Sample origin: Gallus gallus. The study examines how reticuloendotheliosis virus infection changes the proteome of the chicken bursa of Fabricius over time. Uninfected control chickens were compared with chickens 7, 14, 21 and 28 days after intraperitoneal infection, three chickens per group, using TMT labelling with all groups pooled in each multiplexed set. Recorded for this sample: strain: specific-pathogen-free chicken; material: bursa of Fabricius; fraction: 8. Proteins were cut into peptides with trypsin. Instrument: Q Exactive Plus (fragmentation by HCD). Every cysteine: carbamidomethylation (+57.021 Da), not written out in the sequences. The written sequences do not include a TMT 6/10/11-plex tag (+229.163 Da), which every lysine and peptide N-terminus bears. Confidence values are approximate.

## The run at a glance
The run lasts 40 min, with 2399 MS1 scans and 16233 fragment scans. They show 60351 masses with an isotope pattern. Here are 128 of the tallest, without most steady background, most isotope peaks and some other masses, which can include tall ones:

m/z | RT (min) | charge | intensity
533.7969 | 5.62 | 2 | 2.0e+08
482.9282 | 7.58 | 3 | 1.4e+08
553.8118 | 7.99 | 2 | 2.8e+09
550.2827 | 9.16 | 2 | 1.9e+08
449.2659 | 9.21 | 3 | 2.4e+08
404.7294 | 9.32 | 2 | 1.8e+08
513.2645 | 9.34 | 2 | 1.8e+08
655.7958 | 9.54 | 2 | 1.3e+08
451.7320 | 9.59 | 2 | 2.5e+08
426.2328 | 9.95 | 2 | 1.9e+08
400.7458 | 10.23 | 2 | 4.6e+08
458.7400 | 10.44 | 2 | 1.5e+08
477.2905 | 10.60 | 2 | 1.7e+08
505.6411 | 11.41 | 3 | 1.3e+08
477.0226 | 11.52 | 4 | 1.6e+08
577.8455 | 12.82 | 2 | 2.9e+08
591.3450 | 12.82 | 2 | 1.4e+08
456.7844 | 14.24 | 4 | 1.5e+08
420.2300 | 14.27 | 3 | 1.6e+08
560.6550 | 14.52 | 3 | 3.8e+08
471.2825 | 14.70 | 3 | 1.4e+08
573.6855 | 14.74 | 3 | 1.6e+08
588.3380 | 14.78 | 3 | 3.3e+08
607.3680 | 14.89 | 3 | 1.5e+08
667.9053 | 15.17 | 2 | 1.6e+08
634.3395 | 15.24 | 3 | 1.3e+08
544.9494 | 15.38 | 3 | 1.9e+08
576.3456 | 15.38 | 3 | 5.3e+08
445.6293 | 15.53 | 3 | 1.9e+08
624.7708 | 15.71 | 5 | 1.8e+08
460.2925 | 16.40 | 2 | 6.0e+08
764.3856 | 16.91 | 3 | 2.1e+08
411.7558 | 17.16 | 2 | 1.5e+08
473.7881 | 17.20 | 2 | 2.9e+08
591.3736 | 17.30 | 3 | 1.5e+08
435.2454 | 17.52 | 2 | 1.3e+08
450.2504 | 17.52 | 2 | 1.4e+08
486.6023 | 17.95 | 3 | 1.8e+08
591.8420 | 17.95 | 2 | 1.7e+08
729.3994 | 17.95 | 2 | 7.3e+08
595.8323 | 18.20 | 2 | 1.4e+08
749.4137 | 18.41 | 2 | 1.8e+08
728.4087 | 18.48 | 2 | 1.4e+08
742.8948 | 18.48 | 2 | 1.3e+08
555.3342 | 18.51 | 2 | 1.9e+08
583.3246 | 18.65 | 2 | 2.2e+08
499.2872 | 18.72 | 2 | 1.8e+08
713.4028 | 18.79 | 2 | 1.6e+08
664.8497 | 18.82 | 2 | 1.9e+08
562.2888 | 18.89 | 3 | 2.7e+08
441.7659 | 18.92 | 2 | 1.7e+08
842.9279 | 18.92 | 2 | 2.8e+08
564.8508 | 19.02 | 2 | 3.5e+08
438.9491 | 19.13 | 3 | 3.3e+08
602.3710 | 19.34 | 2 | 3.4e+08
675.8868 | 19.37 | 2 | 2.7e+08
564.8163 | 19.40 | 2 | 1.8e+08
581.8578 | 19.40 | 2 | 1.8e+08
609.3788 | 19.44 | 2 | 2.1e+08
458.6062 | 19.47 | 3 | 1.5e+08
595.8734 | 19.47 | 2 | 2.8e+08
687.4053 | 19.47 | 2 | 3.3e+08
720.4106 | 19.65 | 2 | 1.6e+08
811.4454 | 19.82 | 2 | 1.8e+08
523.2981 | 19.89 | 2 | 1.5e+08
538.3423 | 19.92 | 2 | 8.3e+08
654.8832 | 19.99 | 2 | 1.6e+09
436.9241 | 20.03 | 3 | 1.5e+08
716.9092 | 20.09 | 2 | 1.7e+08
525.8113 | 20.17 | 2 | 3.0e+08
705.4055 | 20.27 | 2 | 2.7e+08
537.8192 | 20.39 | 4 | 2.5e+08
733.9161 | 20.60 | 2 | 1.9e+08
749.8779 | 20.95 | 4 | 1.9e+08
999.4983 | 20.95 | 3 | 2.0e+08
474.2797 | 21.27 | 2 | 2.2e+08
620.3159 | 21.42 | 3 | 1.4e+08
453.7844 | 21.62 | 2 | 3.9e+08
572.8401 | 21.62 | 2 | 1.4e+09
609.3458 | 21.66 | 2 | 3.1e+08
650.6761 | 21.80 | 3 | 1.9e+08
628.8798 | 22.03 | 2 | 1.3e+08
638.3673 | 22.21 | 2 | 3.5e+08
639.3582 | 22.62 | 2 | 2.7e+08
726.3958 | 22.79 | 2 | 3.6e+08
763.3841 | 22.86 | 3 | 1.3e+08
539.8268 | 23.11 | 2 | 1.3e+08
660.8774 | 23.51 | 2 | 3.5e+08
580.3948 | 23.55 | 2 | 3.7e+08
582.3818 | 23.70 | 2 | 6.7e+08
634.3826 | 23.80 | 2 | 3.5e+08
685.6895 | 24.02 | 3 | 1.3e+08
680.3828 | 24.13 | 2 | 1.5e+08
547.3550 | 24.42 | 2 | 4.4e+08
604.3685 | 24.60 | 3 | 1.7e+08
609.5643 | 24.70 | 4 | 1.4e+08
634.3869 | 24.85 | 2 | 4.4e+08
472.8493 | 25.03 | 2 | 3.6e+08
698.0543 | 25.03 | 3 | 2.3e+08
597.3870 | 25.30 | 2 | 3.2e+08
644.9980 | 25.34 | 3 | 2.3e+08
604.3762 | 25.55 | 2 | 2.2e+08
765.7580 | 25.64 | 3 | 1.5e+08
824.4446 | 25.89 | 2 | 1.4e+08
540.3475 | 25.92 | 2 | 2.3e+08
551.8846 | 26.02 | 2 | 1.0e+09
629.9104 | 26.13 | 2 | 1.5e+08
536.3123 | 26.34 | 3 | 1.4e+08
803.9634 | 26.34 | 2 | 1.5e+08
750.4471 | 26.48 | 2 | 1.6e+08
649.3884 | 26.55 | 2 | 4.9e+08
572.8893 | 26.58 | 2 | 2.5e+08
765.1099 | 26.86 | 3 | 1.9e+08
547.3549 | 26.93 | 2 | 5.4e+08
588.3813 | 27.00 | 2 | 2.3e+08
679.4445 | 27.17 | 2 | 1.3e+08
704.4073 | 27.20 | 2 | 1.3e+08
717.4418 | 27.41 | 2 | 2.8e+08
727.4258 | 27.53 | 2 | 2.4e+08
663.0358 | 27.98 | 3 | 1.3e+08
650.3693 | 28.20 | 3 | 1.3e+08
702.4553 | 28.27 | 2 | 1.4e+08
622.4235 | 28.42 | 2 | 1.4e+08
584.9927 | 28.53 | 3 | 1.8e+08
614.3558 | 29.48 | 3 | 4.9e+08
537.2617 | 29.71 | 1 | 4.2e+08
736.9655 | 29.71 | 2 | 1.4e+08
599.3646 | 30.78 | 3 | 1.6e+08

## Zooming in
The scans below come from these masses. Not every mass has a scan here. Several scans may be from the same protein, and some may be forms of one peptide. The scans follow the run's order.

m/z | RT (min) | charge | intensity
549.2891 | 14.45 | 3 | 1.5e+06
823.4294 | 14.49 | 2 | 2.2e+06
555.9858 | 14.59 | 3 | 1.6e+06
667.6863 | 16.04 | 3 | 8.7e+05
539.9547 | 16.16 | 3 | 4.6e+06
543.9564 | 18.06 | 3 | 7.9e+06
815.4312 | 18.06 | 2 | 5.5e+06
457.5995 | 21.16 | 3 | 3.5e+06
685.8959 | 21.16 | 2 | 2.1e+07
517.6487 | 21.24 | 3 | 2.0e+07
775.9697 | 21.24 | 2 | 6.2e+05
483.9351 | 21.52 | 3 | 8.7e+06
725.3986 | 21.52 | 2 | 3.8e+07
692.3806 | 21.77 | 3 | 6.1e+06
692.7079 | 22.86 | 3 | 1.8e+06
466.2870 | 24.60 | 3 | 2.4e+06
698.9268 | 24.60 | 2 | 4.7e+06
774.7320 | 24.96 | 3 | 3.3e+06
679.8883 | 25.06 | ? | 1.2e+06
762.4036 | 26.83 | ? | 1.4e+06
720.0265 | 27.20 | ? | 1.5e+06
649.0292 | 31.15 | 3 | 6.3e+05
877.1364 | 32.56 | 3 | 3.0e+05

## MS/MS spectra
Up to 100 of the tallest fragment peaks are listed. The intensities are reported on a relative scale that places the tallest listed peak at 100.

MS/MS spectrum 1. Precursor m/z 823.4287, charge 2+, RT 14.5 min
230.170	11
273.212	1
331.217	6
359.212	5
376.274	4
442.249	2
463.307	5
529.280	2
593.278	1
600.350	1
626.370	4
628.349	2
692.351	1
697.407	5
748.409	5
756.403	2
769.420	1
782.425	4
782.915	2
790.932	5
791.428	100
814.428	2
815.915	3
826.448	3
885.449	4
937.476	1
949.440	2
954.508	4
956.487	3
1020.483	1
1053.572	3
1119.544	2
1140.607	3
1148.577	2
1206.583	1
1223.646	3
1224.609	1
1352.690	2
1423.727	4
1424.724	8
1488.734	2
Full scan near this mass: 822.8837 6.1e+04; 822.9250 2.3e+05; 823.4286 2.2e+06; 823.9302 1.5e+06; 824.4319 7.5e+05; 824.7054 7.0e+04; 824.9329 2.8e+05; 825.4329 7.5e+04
Match: EM(ox)SVQEAYSK
Assignment confidence: 99%
Source protein: Desmoplakin (DSP, A0A8V0Y884)
Annotated peaks:
m/z 376.274: y1 +K
m/z 463.307: y2 +S
m/z 626.370: y3 +Y
m/z 697.407: y4 +A
m/z 826.448: y5 +E
m/z 954.508: y6 +Q
m/z 1053.572: y7 +V
m/z 1140.607: y8 +S
m/z 359.212: b1 +E
m/z 593.278: b3 +M(ox)S
m/z 692.351: b4 +V
m/z 949.440: b6 +QE
m/z 1020.483: b7 +A
m/z 937.476: y6-NH3
m/z 1223.646: y9-CH4SO
m/z 442.249: b2-CH4SO
m/z 529.280: b3-CH4SO
m/z 628.349: b4-CH4SO
m/z 756.403: b5-CH4SO
m/z 885.449: b6-CH4SO
m/z 956.487: b7-CH4SO
m/z 1119.544: b8-CH4SO
m/z 1206.583: b9-CH4SO
m/z 331.217: a1
m/z 791.428: p-CH4SO^2+
m/z 814.428: p-H2O^2+
m/z 230.170: tag ion

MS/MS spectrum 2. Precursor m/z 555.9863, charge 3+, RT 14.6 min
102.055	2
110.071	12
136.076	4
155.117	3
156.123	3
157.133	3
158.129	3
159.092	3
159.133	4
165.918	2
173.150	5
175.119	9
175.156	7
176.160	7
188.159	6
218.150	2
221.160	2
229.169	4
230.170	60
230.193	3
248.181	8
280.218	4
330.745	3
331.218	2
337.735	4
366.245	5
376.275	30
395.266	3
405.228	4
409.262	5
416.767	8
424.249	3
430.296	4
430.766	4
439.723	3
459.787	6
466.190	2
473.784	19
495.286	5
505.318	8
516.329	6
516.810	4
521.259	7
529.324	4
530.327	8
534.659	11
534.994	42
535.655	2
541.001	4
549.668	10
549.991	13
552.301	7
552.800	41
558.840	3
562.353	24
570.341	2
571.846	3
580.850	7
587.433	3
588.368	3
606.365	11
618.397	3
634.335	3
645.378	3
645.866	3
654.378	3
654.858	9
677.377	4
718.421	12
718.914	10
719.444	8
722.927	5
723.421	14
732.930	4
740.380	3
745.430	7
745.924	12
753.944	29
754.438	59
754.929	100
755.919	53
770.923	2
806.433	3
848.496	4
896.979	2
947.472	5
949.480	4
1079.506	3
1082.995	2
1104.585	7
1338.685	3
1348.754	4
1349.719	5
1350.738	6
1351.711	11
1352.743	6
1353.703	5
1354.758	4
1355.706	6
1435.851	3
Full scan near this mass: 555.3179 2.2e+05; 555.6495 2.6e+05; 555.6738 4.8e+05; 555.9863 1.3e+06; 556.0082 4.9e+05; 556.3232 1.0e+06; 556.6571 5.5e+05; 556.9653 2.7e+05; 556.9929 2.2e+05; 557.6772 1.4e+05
Match: KSGEEDWK
Assignment confidence: 99%
Source protein: Supervillin (SVIL, A0A8V0XIG3)
Annotated peaks:
m/z 376.275: y1 +K
m/z 562.353: y2 +W
m/z 677.377: y3 +D
m/z 806.433: y4 +E
m/z 1079.506: y7 +SGE
m/z 587.433: b1 +K
m/z 337.735: b2^2+ +S
m/z 366.245: b3^2+ +G
m/z 430.766: b4^2+ +E
m/z 495.286: b5^2+ +E
m/z 1104.585: b6 +D
m/z 552.800: b6^2+
m/z 549.991: p-H2O^3+
m/z 102.055: Imm-E
m/z 159.092: Imm-W
m/z 230.170: tag ion

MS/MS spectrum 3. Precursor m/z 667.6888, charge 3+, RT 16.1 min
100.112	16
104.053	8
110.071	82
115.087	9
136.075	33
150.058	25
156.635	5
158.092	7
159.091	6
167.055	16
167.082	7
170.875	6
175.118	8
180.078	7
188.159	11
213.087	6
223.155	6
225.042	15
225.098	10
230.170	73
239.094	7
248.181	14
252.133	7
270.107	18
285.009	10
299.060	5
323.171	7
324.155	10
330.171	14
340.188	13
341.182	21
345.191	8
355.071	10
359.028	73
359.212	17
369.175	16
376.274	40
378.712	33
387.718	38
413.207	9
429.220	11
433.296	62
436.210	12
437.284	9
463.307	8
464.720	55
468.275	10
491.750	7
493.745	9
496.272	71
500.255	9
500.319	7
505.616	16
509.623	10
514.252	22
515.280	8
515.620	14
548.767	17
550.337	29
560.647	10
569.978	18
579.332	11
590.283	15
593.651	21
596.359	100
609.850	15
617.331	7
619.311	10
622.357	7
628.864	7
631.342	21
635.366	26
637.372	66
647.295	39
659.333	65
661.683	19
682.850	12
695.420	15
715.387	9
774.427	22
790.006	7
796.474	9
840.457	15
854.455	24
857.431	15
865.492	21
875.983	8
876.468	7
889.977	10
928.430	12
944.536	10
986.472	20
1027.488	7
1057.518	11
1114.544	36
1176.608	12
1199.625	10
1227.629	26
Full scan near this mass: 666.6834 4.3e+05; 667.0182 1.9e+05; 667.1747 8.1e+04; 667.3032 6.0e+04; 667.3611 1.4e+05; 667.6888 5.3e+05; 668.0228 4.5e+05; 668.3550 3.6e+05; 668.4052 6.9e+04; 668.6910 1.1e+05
Match: EQCPLEAGLHSSSK
Assignment confidence: 99%
Source protein: Supervillin (SVIL, A0A8V0XIG3)
Annotated peaks:
m/z 376.274: y1 +K
m/z 463.307: y2 +S
m/z 550.337: y3 +S
m/z 637.372: y4 +S
m/z 774.427: y5 +H
m/z 387.718: y5^2+
m/z 944.536: y7 +GL
m/z 359.212: b1 +E
m/z 647.295: b3 +QC
m/z 857.431: b5 +PL
m/z 986.472: b6 +E
m/z 1057.518: b7 +A
m/z 1114.544: b8 +G
m/z 1227.629: b9 +L
m/z 682.850: b10^2+ +H
m/z 223.155: y2-H2O^2+
m/z 378.712: y5-H2O^2+
m/z 619.311: a3
m/z 1199.625: a9
m/z 661.683: p-H2O^3+
m/z 340.188: PLE internal
m/z 110.071: Imm-H
m/z 230.170: tag ion

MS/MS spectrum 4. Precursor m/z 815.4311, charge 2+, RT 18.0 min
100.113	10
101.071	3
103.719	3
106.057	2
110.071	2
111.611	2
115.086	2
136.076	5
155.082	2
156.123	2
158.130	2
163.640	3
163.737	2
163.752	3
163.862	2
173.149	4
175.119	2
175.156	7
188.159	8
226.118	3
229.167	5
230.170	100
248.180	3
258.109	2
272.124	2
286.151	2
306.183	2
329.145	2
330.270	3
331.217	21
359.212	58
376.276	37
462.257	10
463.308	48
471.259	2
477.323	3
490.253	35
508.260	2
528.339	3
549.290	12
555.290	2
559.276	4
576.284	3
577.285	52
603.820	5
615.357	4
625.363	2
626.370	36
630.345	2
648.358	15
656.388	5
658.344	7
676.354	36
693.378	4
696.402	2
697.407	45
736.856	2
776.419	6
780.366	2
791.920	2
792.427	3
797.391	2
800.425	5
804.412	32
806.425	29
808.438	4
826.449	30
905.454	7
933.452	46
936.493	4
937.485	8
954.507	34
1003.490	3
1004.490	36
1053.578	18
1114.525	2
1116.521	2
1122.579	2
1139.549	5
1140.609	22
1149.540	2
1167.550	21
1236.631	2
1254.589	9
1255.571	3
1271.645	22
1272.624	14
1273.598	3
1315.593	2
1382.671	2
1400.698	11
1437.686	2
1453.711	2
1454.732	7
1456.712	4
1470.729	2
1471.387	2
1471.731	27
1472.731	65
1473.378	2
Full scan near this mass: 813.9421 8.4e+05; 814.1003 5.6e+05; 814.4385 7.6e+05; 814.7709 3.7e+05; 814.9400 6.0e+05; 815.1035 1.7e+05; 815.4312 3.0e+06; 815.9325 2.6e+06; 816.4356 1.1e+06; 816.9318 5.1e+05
Against scan 1, the neutral mass is about 16.00 Da lighter. Shared peaks include scan 1's y1, y2, y3, y4, y5, y6, y7 and y8. Shifted by that mass: scan 1's b3 to 577.285, b4 to 676.354, b6 to 933.452, b7 to 1004.490.
Match: EMSVQEAYSK
Assignment confidence: 99%
Source protein: Desmoplakin (DSP, A0A8V0Y884)
Annotated peaks:
m/z 376.276: y1 +K
m/z 463.308: y2 +S
m/z 626.370: y3 +Y
m/z 697.407: y4 +A
m/z 826.449: y5 +E
m/z 954.507: y6 +Q
m/z 1053.578: y7 +V
m/z 1140.609: y8 +S
m/z 1271.645: y9 +M
m/z 359.212: b1 +E
m/z 490.253: b2 +M
m/z 577.285: b3 +S
m/z 676.354: b4 +V
m/z 804.412: b5 +Q
m/z 933.452: b6 +E
m/z 1004.490: b7 +A
m/z 1167.550: b8 +Y
m/z 1254.589: b9 +S
m/z 808.438: y5-H2O
m/z 936.493: y6-H2O
m/z 937.485: y6-NH3
m/z 559.276: b3-H2O
m/z 658.344: b4-H2O
m/z 1149.540: b8-H2O
m/z 331.217: a1
m/z 462.257: a2
m/z 549.290: a3
m/z 648.358: a4
m/z 776.419: a5
m/z 905.454: a6
m/z 806.425: p-H2O^2+
m/z 258.109: QE internal
m/z 329.145: QEA internal
m/z 101.071: Imm-Q
m/z 136.076: Imm-Y
m/z 230.170: tag ion

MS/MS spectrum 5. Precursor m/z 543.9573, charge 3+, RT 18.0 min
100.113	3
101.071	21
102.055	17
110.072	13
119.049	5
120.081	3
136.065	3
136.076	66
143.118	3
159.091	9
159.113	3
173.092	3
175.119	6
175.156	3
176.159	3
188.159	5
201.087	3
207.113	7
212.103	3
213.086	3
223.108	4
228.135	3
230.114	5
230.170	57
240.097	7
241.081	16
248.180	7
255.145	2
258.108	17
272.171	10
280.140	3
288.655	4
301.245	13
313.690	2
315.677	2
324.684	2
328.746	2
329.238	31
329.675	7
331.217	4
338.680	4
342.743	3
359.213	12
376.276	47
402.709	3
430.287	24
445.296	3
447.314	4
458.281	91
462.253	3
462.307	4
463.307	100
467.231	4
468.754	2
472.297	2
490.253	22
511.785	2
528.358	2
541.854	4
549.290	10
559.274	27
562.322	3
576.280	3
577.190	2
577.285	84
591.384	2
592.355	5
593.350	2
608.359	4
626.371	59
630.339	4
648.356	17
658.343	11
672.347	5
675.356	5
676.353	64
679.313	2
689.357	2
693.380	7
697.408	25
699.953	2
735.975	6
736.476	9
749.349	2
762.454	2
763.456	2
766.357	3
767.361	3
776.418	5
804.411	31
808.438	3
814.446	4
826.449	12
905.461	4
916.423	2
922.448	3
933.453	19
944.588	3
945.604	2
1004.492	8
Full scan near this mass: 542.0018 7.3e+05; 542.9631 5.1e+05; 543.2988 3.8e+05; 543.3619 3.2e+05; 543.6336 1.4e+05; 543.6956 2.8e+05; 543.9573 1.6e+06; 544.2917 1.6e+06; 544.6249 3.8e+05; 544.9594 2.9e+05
Same neutral mass as scan 4, in a different charge state and at about the same time. The peaks in common include that scan's b5, b6, b7, y1, y2, y3, y4 and y5.
Match: EMSVQEAYSK
Assignment confidence: 99%
Source protein: Desmoplakin (DSP, A0A8V0Y884)
Annotated peaks:
m/z 376.276: y1 +K
m/z 463.307: y2 +S
m/z 626.371: y3 +Y
m/z 313.690: y3^2+
m/z 697.408: y4 +A
m/z 826.449: y5 +E
m/z 359.213: b1 +E
m/z 490.253: b2 +M
m/z 577.285: b3 +S
m/z 676.353: b4 +V
m/z 804.411: b5 +Q
m/z 933.453: b6 +E
m/z 1004.492: b7 +A
m/z 445.296: y2-H2O
m/z 608.359: y3-H2O
m/z 808.438: y5-H2O
m/z 468.754: y6-H2O^2+
m/z 559.274: b3-H2O
m/z 658.343: b4-H2O
m/z 916.423: b6-NH3
m/z 331.217: a1
m/z 462.253: a2
m/z 549.290: a3
m/z 648.356: a4
m/z 776.418: a5
m/z 905.461: a6
m/z 173.092: EA-CO internal
m/z 201.087: EA internal
m/z 228.135: VQ internal
m/z 230.114: QE-CO internal
m/z 240.097: QE-H2O internal
m/z 258.108: QE internal
m/z 101.071: Imm-Q
m/z 102.055: Imm-E
m/z 136.076: Imm-Y
m/z 230.170: tag ion

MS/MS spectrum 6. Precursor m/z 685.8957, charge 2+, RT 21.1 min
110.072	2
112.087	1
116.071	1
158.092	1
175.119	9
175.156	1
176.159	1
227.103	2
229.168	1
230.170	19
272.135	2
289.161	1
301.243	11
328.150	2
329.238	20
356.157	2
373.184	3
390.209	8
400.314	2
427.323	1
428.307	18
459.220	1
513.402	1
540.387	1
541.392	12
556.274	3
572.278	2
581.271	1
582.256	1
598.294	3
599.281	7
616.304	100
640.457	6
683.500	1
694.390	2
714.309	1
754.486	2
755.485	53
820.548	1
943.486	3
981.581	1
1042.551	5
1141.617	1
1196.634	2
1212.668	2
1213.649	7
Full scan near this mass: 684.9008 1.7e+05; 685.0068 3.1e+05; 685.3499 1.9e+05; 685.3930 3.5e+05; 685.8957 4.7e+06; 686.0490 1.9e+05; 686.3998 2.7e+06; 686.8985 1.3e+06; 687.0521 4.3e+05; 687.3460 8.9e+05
Match: VVIVDPETNR
Assignment confidence: 99%
Source protein: Desmoplakin (DSP, A0A8V0Y884)
Annotated peaks:
m/z 175.119: y1 +R
m/z 289.161: y2 +N
m/z 390.209: y3 +T
m/z 616.304: y5 +PE
m/z 943.486: y8 +IVD
m/z 1042.551: y9 +V
m/z 329.238: b1 +V
m/z 428.307: b2 +V
m/z 541.392: b3 +I
m/z 640.457: b4 +V
m/z 755.485: b5 +D
m/z 981.581: b7 +PE
m/z 158.092: y1-NH3
m/z 272.135: y2-NH3
m/z 373.184: y3-NH3
m/z 598.294: y5-H2O
m/z 599.281: y5-NH3
m/z 714.309: y6-NH3
m/z 301.243: a1
m/z 400.314: a2
m/z 227.103: PE internal
m/z 328.150: PET internal
m/z 112.087: Imm-R-NH3
m/z 230.170: tag ion

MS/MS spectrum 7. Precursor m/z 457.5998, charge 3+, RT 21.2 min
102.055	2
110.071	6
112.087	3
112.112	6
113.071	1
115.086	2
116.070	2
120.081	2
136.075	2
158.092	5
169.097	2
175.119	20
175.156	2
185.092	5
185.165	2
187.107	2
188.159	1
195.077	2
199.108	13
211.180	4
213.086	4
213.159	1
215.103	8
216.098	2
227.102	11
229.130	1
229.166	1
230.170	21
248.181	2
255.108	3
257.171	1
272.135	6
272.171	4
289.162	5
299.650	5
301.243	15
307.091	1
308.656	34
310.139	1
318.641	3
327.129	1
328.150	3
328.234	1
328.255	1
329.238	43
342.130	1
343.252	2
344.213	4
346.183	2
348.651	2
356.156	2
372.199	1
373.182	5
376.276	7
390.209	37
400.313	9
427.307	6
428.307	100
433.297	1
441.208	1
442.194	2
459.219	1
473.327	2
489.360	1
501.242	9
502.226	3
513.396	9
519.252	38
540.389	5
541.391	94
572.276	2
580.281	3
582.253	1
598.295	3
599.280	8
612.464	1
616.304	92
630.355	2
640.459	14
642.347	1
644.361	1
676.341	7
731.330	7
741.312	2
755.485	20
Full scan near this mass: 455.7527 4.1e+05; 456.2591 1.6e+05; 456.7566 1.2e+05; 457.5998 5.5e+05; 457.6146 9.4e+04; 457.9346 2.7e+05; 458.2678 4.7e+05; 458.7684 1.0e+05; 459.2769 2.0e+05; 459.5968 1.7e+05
The same neutral mass as scan 6, in a different charge state and at about the same time. Recurring here: scan 6's b2, b3, b4, b5, y1, y2, y3 and y5.
Match: VVIVDPETNR
Assignment confidence: 99%
Source protein: Desmoplakin (DSP, A0A8V0Y884)
Annotated peaks:
m/z 175.119: y1 +R
m/z 289.162: y2 +N
m/z 390.209: y3 +T
m/z 519.252: y4 +E
m/z 616.304: y5 +P
m/z 308.656: y5^2+
m/z 731.330: y6 +D
m/z 329.238: b1 +V
m/z 428.307: b2 +V
m/z 541.391: b3 +I
m/z 640.459: b4 +V
m/z 755.485: b5 +D
m/z 158.092: y1-NH3
m/z 272.135: y2-NH3
m/z 372.199: y3-H2O
m/z 373.182: y3-NH3
m/z 501.242: y4-H2O
m/z 502.226: y4-NH3
m/z 598.295: y5-H2O
m/z 599.280: y5-NH3
m/z 299.650: y5-H2O^2+
m/z 301.243: a1
m/z 400.313: a2
m/z 513.396: a3
m/z 612.464: a4
m/z 185.092: DP-CO internal
m/z 185.165: VI-CO internal
m/z 187.107: VD-CO internal
m/z 199.108: PE-CO internal
m/z 213.086: DP internal
m/z 213.159: VI internal
m/z 215.103: VD internal
m/z 216.098: TN internal
m/z 227.102: PE internal
m/z 310.139: PET-H2O internal
m/z 328.150: PET internal
m/z 342.130: DPE internal
m/z 442.194: PETN internal
m/z 102.055: Imm-E
m/z 112.087: Imm-R-NH3
m/z 230.170: tag ion

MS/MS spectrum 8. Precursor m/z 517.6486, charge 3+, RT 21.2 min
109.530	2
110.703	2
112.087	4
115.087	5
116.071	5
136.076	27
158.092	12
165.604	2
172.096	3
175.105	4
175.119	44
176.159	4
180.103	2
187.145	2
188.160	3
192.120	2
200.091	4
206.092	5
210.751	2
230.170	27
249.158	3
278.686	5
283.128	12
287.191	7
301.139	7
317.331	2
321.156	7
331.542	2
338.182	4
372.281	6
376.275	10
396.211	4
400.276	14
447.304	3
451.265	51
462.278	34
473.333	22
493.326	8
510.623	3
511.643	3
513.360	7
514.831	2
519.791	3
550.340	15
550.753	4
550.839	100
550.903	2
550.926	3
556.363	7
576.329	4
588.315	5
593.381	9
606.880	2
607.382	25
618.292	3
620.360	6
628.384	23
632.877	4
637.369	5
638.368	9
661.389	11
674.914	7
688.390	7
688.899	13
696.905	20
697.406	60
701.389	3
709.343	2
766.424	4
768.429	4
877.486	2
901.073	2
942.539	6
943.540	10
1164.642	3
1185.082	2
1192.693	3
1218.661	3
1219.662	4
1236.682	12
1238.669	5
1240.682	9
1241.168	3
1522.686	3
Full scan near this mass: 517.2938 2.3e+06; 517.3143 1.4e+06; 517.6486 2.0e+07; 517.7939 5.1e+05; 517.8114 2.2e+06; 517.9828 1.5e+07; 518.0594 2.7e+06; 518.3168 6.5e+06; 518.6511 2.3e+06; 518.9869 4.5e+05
Match: GLIDKDLYR
Assignment confidence: 99%
Source protein: Desmoplakin (DSP, A0A8V0Y884)
Annotated peaks:
m/z 175.119: y1 +R
m/z 338.182: y2 +Y
m/z 451.265: y3 +L
m/z 462.278: y5^2+ +KD
m/z 519.791: y6^2+ +D
m/z 576.329: y7^2+ +I
m/z 632.877: y8^2+ +L
m/z 287.191: b1 +G
m/z 400.276: b2 +L
m/z 513.360: b3 +I
m/z 628.384: b4 +D
m/z 493.326: b5^2+ +K
m/z 550.839: b6^2+ +D
m/z 607.382: b7^2+ +L
m/z 158.092: y1-NH3
m/z 321.156: y2-NH3
m/z 372.281: a2
m/z 511.643: p-H2O^3+
m/z 588.315: DKD internal
m/z 112.087: Imm-R-NH3
m/z 136.076: Imm-Y
m/z 230.170: tag ion

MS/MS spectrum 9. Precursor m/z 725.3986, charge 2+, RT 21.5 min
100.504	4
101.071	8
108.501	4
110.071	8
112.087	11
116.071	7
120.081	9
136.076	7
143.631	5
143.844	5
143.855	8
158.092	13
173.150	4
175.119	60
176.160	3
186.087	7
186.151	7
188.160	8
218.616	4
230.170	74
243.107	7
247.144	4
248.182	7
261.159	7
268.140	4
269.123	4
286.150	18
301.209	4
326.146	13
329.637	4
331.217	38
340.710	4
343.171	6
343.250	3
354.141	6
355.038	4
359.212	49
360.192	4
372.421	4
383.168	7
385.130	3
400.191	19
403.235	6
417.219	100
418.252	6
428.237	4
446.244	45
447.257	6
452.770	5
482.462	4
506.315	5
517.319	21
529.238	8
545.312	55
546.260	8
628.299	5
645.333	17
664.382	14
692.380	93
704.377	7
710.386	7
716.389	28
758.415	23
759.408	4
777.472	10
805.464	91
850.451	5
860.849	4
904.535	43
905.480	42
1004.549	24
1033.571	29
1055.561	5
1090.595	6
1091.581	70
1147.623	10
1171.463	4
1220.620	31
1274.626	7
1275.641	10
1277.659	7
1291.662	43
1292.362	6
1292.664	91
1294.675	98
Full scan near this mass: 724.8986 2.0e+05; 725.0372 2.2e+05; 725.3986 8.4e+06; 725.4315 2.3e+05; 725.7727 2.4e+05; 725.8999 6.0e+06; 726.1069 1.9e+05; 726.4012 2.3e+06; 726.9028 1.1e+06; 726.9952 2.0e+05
Match: ESVFIVEGGQR
Assignment confidence: 99%
Source protein: Prohibitin-2 (PHB2, Q5ZMN3)
Annotated peaks:
m/z 175.119: y1 +R
m/z 417.219: y4 +GGQ
m/z 546.260: y5 +E
m/z 645.333: y6 +V
m/z 758.415: y7 +I
m/z 905.480: y8 +F
m/z 1004.549: y9 +V
m/z 1091.581: y10 +S
m/z 359.212: b1 +E
m/z 446.244: b2 +S
m/z 545.312: b3 +V
m/z 692.380: b4 +F
m/z 805.464: b5 +I
m/z 904.535: b6 +V
m/z 1033.571: b7 +E
m/z 1090.595: b8 +G
m/z 1147.623: b9 +G
m/z 158.092: y1-NH3
m/z 286.150: y2-NH3
m/z 343.171: y3-NH3
m/z 400.191: y4-NH3
m/z 529.238: y5-NH3
m/z 628.299: y6-NH3
m/z 428.237: b2-H2O
m/z 331.217: a1
m/z 418.252: a2
m/z 517.319: a3
m/z 664.382: a4
m/z 777.472: a5
m/z 716.389: p-H2O^2+
m/z 186.087: GQ internal
m/z 243.107: GGQ internal
m/z 247.144: VF internal
m/z 261.159: FI internal
m/z 447.257: SVFI internal
m/z 101.071: Imm-Q
m/z 112.087: Imm-R-NH3
m/z 120.081: Imm-F
m/z 230.170: tag ion

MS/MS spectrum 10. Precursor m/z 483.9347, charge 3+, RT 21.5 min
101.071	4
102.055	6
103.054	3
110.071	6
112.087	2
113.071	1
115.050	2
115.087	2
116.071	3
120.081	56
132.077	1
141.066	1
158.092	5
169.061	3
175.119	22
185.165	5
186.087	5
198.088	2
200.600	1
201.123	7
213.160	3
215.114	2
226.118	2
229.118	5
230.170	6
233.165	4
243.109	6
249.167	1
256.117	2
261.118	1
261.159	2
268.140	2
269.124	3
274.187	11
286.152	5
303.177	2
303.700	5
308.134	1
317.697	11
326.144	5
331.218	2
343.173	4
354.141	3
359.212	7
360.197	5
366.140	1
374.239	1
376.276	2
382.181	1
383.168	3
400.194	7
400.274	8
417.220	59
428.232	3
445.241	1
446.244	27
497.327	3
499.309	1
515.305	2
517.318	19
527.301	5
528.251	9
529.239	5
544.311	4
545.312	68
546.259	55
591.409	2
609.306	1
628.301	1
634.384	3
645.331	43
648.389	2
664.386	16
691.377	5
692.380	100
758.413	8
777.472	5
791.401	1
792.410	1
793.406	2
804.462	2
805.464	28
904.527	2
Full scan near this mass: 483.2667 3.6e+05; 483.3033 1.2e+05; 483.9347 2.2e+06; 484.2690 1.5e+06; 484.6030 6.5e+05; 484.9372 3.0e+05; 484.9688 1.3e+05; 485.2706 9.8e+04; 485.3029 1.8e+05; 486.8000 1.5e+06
The same neutral mass as scan 9, at another charge and at about the same time. The peaks in common include scan 9's b4, b5, b6, y1, y4, y5, y6 and y7.
Match: ESVFIVEGGQR
Assignment confidence: 99%
Source protein: Prohibitin-2 (PHB2, Q5ZMN3)
Annotated peaks:
m/z 175.119: y1 +R
m/z 303.177: y2 +Q
m/z 360.197: y3 +G
m/z 417.220: y4 +G
m/z 546.259: y5 +E
m/z 645.331: y6 +V
m/z 758.413: y7 +I
m/z 359.212: b1 +E
m/z 446.244: b2 +S
m/z 545.312: b3 +V
m/z 692.380: b4 +F
m/z 805.464: b5 +I
m/z 904.527: b6 +V
m/z 158.092: y1-NH3
m/z 286.152: y2-NH3
m/z 343.173: y3-NH3
m/z 400.194: y4-NH3
m/z 200.600: y4-NH3^2+
m/z 528.251: y5-H2O
m/z 529.239: y5-NH3
m/z 628.301: y6-NH3
m/z 428.232: b2-H2O
m/z 527.301: b3-H2O
m/z 331.218: a1
m/z 517.318: a3
m/z 664.386: a4
m/z 777.472: a5
m/z 115.050: GG internal
m/z 185.165: IV-CO internal
m/z 186.087: GQ internal
m/z 201.123: VE-CO internal
m/z 213.160: IV internal
m/z 229.118: VE internal
m/z 233.165: FI-CO internal
m/z 243.109: GGQ internal
m/z 261.159: FI internal
m/z 101.071: Imm-Q
m/z 102.055: Imm-E
m/z 112.087: Imm-R-NH3
m/z 120.081: Imm-F
m/z 230.170: tag ion

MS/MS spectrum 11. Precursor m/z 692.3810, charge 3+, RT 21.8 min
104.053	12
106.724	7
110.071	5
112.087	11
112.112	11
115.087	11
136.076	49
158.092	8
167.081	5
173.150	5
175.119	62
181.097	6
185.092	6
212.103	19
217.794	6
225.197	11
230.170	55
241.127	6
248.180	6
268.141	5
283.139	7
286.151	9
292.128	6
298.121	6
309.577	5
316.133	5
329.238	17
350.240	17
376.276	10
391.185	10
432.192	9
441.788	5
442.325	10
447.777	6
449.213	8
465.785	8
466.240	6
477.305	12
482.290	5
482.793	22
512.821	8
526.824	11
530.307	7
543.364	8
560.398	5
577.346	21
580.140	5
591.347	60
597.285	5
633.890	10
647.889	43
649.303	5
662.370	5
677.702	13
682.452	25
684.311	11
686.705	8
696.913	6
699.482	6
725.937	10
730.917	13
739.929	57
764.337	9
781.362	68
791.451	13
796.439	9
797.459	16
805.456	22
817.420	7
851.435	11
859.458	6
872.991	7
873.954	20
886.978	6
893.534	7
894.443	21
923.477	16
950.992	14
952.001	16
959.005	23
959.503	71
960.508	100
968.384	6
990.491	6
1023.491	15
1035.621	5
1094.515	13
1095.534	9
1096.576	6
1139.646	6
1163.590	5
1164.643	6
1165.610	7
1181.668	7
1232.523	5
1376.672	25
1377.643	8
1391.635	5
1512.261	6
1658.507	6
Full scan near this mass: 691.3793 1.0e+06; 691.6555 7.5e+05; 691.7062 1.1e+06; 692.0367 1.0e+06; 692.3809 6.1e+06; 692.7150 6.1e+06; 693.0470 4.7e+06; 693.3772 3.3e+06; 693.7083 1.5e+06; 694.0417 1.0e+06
Match: VLTRPNAAELPSMYQR
Assignment confidence: 99%
Source protein: Prohibitin-2 (PHB2, Q5ZMN3)
Annotated peaks:
m/z 175.119: y1 +R
m/z 466.240: y3 +YQ
m/z 597.285: y4 +M
m/z 684.311: y5 +S
m/z 781.362: y6 +P
m/z 391.185: y6^2+
m/z 894.443: y7 +L
m/z 1023.491: y8 +E
m/z 1094.515: y9 +A
m/z 1376.672: y12 +PNA
m/z 817.420: y14^2+ +TR
m/z 873.954: y15^2+ +L
m/z 329.238: b1 +V
m/z 442.325: b2 +L
m/z 543.364: b3 +T
m/z 699.482: b4 +R
m/z 350.240: b4^2+
m/z 526.824: b8^2+
m/z 1181.668: b9 +E
m/z 591.347: b9^2+
m/z 647.889: b10^2+ +L
m/z 739.929: b12^2+ +PS
m/z 805.456: b13^2+ +M
m/z 886.978: b14^2+ +Y
m/z 158.092: y1-NH3
m/z 286.151: y2-NH3
m/z 449.213: y3-NH3
m/z 764.337: y6-NH3
m/z 682.452: b4-NH3
m/z 893.534: b6-NH3
m/z 482.793: b7-NH3^2+
m/z 1035.621: b8-NH3
m/z 1164.643: b9-NH3
m/z 730.917: b12-H2O^2+
m/z 796.439: b13-H2O^2+
m/z 686.705: p-NH3^3+
m/z 167.081: PS-H2O internal
m/z 185.092: PS internal
m/z 212.103: PN internal
m/z 283.139: PNA internal
m/z 292.128: YQ internal
m/z 298.121: PSM-H2O internal
m/z 316.133: PSM internal
m/z 104.053: Imm-M
m/z 112.087: Imm-R-NH3
m/z 136.076: Imm-Y
m/z 230.170: tag ion

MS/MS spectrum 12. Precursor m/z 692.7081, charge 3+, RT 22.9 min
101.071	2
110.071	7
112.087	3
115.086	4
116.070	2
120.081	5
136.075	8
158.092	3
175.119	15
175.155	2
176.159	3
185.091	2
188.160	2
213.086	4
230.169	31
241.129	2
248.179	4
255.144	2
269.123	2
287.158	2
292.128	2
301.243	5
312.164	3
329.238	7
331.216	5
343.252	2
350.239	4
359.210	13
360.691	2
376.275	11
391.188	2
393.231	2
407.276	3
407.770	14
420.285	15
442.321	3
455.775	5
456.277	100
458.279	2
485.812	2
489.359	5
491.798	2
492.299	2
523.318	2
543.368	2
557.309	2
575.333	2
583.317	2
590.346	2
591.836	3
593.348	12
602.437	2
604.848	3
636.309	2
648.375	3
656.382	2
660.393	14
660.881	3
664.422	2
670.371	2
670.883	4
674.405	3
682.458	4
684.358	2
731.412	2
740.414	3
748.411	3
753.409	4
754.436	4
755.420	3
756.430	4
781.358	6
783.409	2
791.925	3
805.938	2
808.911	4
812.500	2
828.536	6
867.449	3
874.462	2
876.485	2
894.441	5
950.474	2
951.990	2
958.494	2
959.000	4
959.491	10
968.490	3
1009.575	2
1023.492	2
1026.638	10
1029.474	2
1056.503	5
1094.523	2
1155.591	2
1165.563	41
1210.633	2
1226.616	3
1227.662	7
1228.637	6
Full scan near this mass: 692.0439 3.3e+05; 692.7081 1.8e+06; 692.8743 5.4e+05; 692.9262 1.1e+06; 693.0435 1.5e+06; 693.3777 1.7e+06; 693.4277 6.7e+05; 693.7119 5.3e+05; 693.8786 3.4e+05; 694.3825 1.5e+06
Against scan 11, the neutral mass is about 0.98 Da heavier. The peaks in common include scan 11's b3, b4^2+, y1, y6, y6^2+, y7, y8 and y9. Shifted by that mass, divided by the ion's charge: scan 11's b9^2+ to 591.836, b10^2+ to 648.375, b12^2+ to 740.414, b13^2+ to 805.938.
Match: VLTRPN(deam)AAELPSMYQR
Assignment confidence: 99%
Source protein: Prohibitin-2 (PHB2, Q5ZMN3)
Annotated peaks:
m/z 175.119: y1 +R
m/z 781.358: y6
m/z 391.188: y6^2+
m/z 894.441: y7 +L
m/z 1023.492: y8 +E
m/z 1094.523: y9 +A
m/z 1165.563: y10 +A
m/z 329.238: b1 +V
m/z 442.321: b2 +L
m/z 543.368: b3 +T
m/z 350.239: b4^2+ +R
m/z 456.277: b6^2+ +PN(deam)
m/z 491.798: b7^2+ +A
m/z 591.836: b9^2+ +AE
m/z 648.375: b10^2+ +L
m/z 740.414: b12^2+ +PS
m/z 805.938: b13^2+ +M
m/z 158.092: y1-NH3
m/z 583.317: b9-NH3^2+
m/z 731.412: b12-H2O^2+
m/z 301.243: a1
m/z 185.091: PS internal
m/z 213.086: PN(deam) internal
m/z 292.128: YQ internal
m/z 101.071: Imm-Q
m/z 112.087: Imm-R-NH3
m/z 136.075: Imm-Y
m/z 230.169: tag ion
m/z 492.299: b7^2+ isotope

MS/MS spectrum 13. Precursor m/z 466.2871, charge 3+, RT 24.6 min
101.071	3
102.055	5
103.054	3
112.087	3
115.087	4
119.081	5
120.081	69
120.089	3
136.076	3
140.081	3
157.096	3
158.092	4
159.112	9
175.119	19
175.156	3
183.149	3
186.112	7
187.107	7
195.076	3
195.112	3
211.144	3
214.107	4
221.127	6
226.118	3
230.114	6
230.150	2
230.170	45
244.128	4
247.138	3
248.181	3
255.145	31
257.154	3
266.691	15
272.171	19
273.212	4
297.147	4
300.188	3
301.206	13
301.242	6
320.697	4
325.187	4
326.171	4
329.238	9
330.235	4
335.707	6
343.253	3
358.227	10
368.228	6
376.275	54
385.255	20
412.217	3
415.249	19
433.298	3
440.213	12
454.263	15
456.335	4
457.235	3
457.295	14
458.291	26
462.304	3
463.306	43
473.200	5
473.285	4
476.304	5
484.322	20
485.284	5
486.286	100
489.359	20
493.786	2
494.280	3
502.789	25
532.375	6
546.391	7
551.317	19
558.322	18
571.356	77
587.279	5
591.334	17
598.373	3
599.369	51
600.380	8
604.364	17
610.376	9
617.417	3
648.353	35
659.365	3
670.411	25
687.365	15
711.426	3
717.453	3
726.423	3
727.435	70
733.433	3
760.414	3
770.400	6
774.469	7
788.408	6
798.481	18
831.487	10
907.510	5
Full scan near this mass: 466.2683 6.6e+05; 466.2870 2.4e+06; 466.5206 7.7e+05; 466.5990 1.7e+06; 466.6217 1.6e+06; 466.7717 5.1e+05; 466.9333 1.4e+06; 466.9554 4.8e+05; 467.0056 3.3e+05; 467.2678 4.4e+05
Match: GAGAIAGVSVLPR
Assignment confidence: 98%
Source protein: Desmoplakin (DSP, A0A8V0Y884)
Annotated peaks:
m/z 175.119: y1 +R
m/z 272.171: y2 +P
m/z 385.255: y3 +L
m/z 484.322: y4 +V
m/z 571.356: y5 +S
m/z 798.481: y8 +AGV
m/z 358.227: b2 +GA
m/z 415.249: b3 +G
m/z 486.286: b4 +A
m/z 599.369: b5 +I
m/z 670.411: b6 +A
m/z 727.435: b7 +G
m/z 158.092: y1-NH3
m/z 255.145: y2-NH3
m/z 368.228: y3-NH3
m/z 330.235: a2
m/z 458.291: a4
m/z 226.118: GVS-H2O internal
m/z 244.128: GVS internal
m/z 112.087: Imm-R-NH3
m/z 230.170: tag ion

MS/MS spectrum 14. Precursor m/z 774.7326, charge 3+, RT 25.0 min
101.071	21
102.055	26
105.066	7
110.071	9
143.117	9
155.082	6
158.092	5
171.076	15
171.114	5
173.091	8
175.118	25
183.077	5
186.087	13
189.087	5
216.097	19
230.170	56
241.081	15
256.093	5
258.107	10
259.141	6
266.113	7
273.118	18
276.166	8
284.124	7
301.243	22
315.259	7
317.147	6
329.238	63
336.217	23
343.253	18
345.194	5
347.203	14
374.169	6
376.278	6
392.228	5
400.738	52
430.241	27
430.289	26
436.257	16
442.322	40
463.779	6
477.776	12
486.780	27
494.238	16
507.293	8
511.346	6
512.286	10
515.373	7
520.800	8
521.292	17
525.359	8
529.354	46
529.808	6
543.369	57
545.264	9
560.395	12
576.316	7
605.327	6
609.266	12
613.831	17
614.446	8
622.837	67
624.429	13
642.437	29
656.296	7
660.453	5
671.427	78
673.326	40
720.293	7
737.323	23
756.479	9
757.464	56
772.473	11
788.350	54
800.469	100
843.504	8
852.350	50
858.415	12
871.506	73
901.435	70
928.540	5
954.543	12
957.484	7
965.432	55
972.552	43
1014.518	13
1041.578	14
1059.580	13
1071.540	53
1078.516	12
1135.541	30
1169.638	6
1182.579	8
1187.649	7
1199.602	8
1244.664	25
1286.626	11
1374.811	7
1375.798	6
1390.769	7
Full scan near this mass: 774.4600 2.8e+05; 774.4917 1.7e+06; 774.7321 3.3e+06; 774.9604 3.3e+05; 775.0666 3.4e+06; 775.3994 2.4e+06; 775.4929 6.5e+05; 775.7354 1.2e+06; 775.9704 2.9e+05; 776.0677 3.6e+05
Match: LSLQEATSQGIIDQDM(ox)ATR
Assignment confidence: 99%
Source protein: Desmoplakin (DSP, A0A8V0Y884)
Annotated peaks:
m/z 175.118: y1 +R
m/z 276.166: y2 +T
m/z 347.203: y3 +A
m/z 494.238: y4 +M(ox)
m/z 609.266: y5 +D
m/z 737.323: y6 +Q
m/z 852.350: y7 +D
m/z 965.432: y8 +I
m/z 1078.516: y9 +I
m/z 1135.541: y10 +G
m/z 343.253: b1 +L
m/z 430.289: b2 +S
m/z 543.369: b3 +L
m/z 671.427: b4 +Q
m/z 800.469: b5 +E
m/z 871.506: b6 +A
m/z 972.552: b7 +T
m/z 1059.580: b8 +S
m/z 1187.649: b9 +Q
m/z 1244.664: b10 +G
m/z 158.092: y1-NH3
m/z 259.141: y2-NH3
m/z 430.241: y4-CH4SO
m/z 545.264: y5-CH4SO
m/z 673.326: y6-CH4SO
m/z 720.293: y6-NH3
m/z 788.350: y7-CH4SO
m/z 901.435: y8-CH4SO
m/z 1014.518: y9-CH4SO
m/z 1071.540: y10-CH4SO
m/z 1199.602: y11-CH4SO
m/z 1286.626: y12-CH4SO
m/z 525.359: b3-H2O
m/z 954.543: b7-H2O
m/z 1041.578: b8-H2O
m/z 1169.638: b9-H2O
m/z 315.259: a1
m/z 515.373: a3
m/z 772.473: a5
m/z 273.118: SQG internal
m/z 317.147: TSQ internal
m/z 374.169: TSQG internal
m/z 101.071: Imm-Q
m/z 102.055: Imm-E
m/z 230.170: tag ion

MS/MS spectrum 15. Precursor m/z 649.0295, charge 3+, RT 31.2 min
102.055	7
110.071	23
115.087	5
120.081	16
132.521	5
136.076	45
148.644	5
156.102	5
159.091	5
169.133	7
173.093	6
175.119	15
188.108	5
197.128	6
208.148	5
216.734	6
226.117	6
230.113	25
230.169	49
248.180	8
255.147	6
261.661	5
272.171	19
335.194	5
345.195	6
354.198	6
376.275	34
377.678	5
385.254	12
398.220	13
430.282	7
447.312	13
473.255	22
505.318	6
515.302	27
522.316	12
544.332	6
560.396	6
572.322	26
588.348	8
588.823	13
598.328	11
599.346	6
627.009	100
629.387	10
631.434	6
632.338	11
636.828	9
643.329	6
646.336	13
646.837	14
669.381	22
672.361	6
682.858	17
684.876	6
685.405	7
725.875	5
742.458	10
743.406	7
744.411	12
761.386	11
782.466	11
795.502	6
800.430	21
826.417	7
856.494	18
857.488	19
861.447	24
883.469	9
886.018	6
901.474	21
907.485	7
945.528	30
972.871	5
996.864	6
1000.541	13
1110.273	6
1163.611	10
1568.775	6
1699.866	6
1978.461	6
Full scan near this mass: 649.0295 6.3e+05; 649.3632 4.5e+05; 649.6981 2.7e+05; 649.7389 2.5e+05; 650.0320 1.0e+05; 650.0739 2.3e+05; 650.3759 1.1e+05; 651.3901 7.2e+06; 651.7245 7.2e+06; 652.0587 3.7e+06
Match: DQVIDTVYLFHIPR
Assignment confidence: 99%
Source protein: PAN2-PAN3 deadenylation complex catalytic subunit PAN2 (PAN2, Q5F450)
Annotated peaks:
m/z 175.119: y1 +R
m/z 272.171: y2 +P
m/z 385.254: y3 +I
m/z 522.316: y4 +H
m/z 261.661: y4^2+
m/z 669.381: y5 +F
m/z 335.194: y5^2+
m/z 782.466: y6 +L
m/z 945.528: y7 +Y
m/z 345.195: b1 +D
m/z 473.255: b2 +Q
m/z 572.322: b3 +V
m/z 685.405: b4 +I
m/z 800.430: b5 +D
m/z 901.474: b6 +T
m/z 1000.541: b7 +V
m/z 1163.611: b8 +Y
m/z 255.147: y2-NH3
m/z 883.469: b6-H2O
m/z 544.332: a3
m/z 398.220: LFH internal
m/z 110.071: Imm-H
m/z 120.081: Imm-F
m/z 136.076: Imm-Y
m/z 230.169: tag ion

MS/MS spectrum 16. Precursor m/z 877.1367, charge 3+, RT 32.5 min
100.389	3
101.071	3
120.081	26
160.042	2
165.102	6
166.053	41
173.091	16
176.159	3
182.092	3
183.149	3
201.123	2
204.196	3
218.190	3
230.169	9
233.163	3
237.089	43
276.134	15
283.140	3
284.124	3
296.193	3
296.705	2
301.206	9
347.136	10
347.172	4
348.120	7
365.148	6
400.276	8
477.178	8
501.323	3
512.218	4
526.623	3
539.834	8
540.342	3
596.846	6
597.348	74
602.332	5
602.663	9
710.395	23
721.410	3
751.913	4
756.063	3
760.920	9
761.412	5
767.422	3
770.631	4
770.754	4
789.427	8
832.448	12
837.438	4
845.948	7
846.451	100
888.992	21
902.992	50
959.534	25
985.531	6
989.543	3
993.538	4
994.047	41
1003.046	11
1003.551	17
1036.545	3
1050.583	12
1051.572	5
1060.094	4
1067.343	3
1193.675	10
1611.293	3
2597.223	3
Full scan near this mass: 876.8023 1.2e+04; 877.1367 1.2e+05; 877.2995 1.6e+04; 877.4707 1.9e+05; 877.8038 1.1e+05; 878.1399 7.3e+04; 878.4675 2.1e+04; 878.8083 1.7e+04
Match: AVTGYKDPETGNIISLFQAM(ox)
Assignment confidence: 99%
Source protein: Desmoplakin (DSP, A0A8V0Y884)
Annotated peaks:
m/z 166.053: y1 +M(ox)
m/z 237.089: y2 +A
m/z 365.148: y3 +Q
m/z 512.218: y4 +F
m/z 301.206: b1 +A
m/z 400.276: b2 +V
m/z 501.323: b3 +T
m/z 721.410: b5 +GY
m/z 539.834: b6^2+ +K
m/z 1193.675: b7 +D
m/z 597.348: b7^2+
m/z 710.395: b9^2+ +PE
m/z 760.920: b10^2+ +T
m/z 789.427: b11^2+ +G
m/z 846.451: b12^2+ +N
m/z 902.992: b13^2+ +I
m/z 959.534: b14^2+ +I
m/z 1003.046: b15^2+ +S
m/z 173.091: y2-CH4SO
m/z 347.136: y3-H2O
m/z 348.120: y3-NH3
m/z 761.412: y7-CH4SO
m/z 751.913: b10-H2O^2+
m/z 837.438: b12-H2O^2+
m/z 994.047: b15-H2O^2+
m/z 1050.583: b16-H2O^2+
m/z 201.123: VT internal
m/z 276.134: FQ internal
m/z 347.172: FQA internal
m/z 101.071: Imm-Q
m/z 120.081: Imm-F
m/z 230.169: tag ion
m/z 1003.551: b15^2+ isotope

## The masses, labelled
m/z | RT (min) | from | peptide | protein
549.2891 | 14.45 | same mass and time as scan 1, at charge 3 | EM(ox)SVQEAYSK | DSP
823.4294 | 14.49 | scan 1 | EM(ox)SVQEAYSK | DSP
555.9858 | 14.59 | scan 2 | KSGEEDWK | SVIL
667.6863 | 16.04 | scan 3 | EQCPLEAGLHSSSK | SVIL
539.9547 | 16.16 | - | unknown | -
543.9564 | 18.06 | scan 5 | EMSVQEAYSK | DSP
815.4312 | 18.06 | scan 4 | EMSVQEAYSK | DSP
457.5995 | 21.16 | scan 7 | VVIVDPETNR | DSP
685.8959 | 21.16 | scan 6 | VVIVDPETNR | DSP
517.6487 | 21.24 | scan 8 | GLIDKDLYR | DSP
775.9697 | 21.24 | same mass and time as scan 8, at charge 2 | GLIDKDLYR | DSP
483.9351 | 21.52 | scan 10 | ESVFIVEGGQR | PHB2
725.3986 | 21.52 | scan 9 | ESVFIVEGGQR | PHB2
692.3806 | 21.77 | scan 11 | VLTRPNAAELPSMYQR | PHB2
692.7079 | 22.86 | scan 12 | VLTRPN(deam)AAELPSMYQR | PHB2
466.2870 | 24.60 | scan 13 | GAGAIAGVSVLPR | DSP
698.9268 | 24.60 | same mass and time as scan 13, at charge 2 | GAGAIAGVSVLPR | DSP
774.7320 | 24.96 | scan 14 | LSLQEATSQGIIDQDM(ox)ATR | DSP
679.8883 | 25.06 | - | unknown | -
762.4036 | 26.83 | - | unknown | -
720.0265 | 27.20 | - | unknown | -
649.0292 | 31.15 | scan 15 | DQVIDTVYLFHIPR | PAN2
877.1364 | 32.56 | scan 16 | AVTGYKDPETGNIISLFQAM(ox) | DSP

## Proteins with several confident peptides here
- Scans 1, 4, 5, 6, 7, 8, 13, 14 and 16: 6 peptides of Desmoplakin (DSP, A0A8V0Y884). These scans cover residues 2018-2030, 2156-2164, 2339-2358, 2470-2489 and 2661-2679 of its 2861 residues.
- Scans 2 and 3: 2 peptides of Supervillin (SVIL, A0A8V0XIG3). These scans cover residues 1199-1206 and 2037-2050 of its 2303 residues.
- Scans 9, 10, 11 and 12: 2 peptides of Prohibitin-2 (PHB2, Q5ZMN3). These scans cover residues 38-48 and 108-123 of its 301 residues.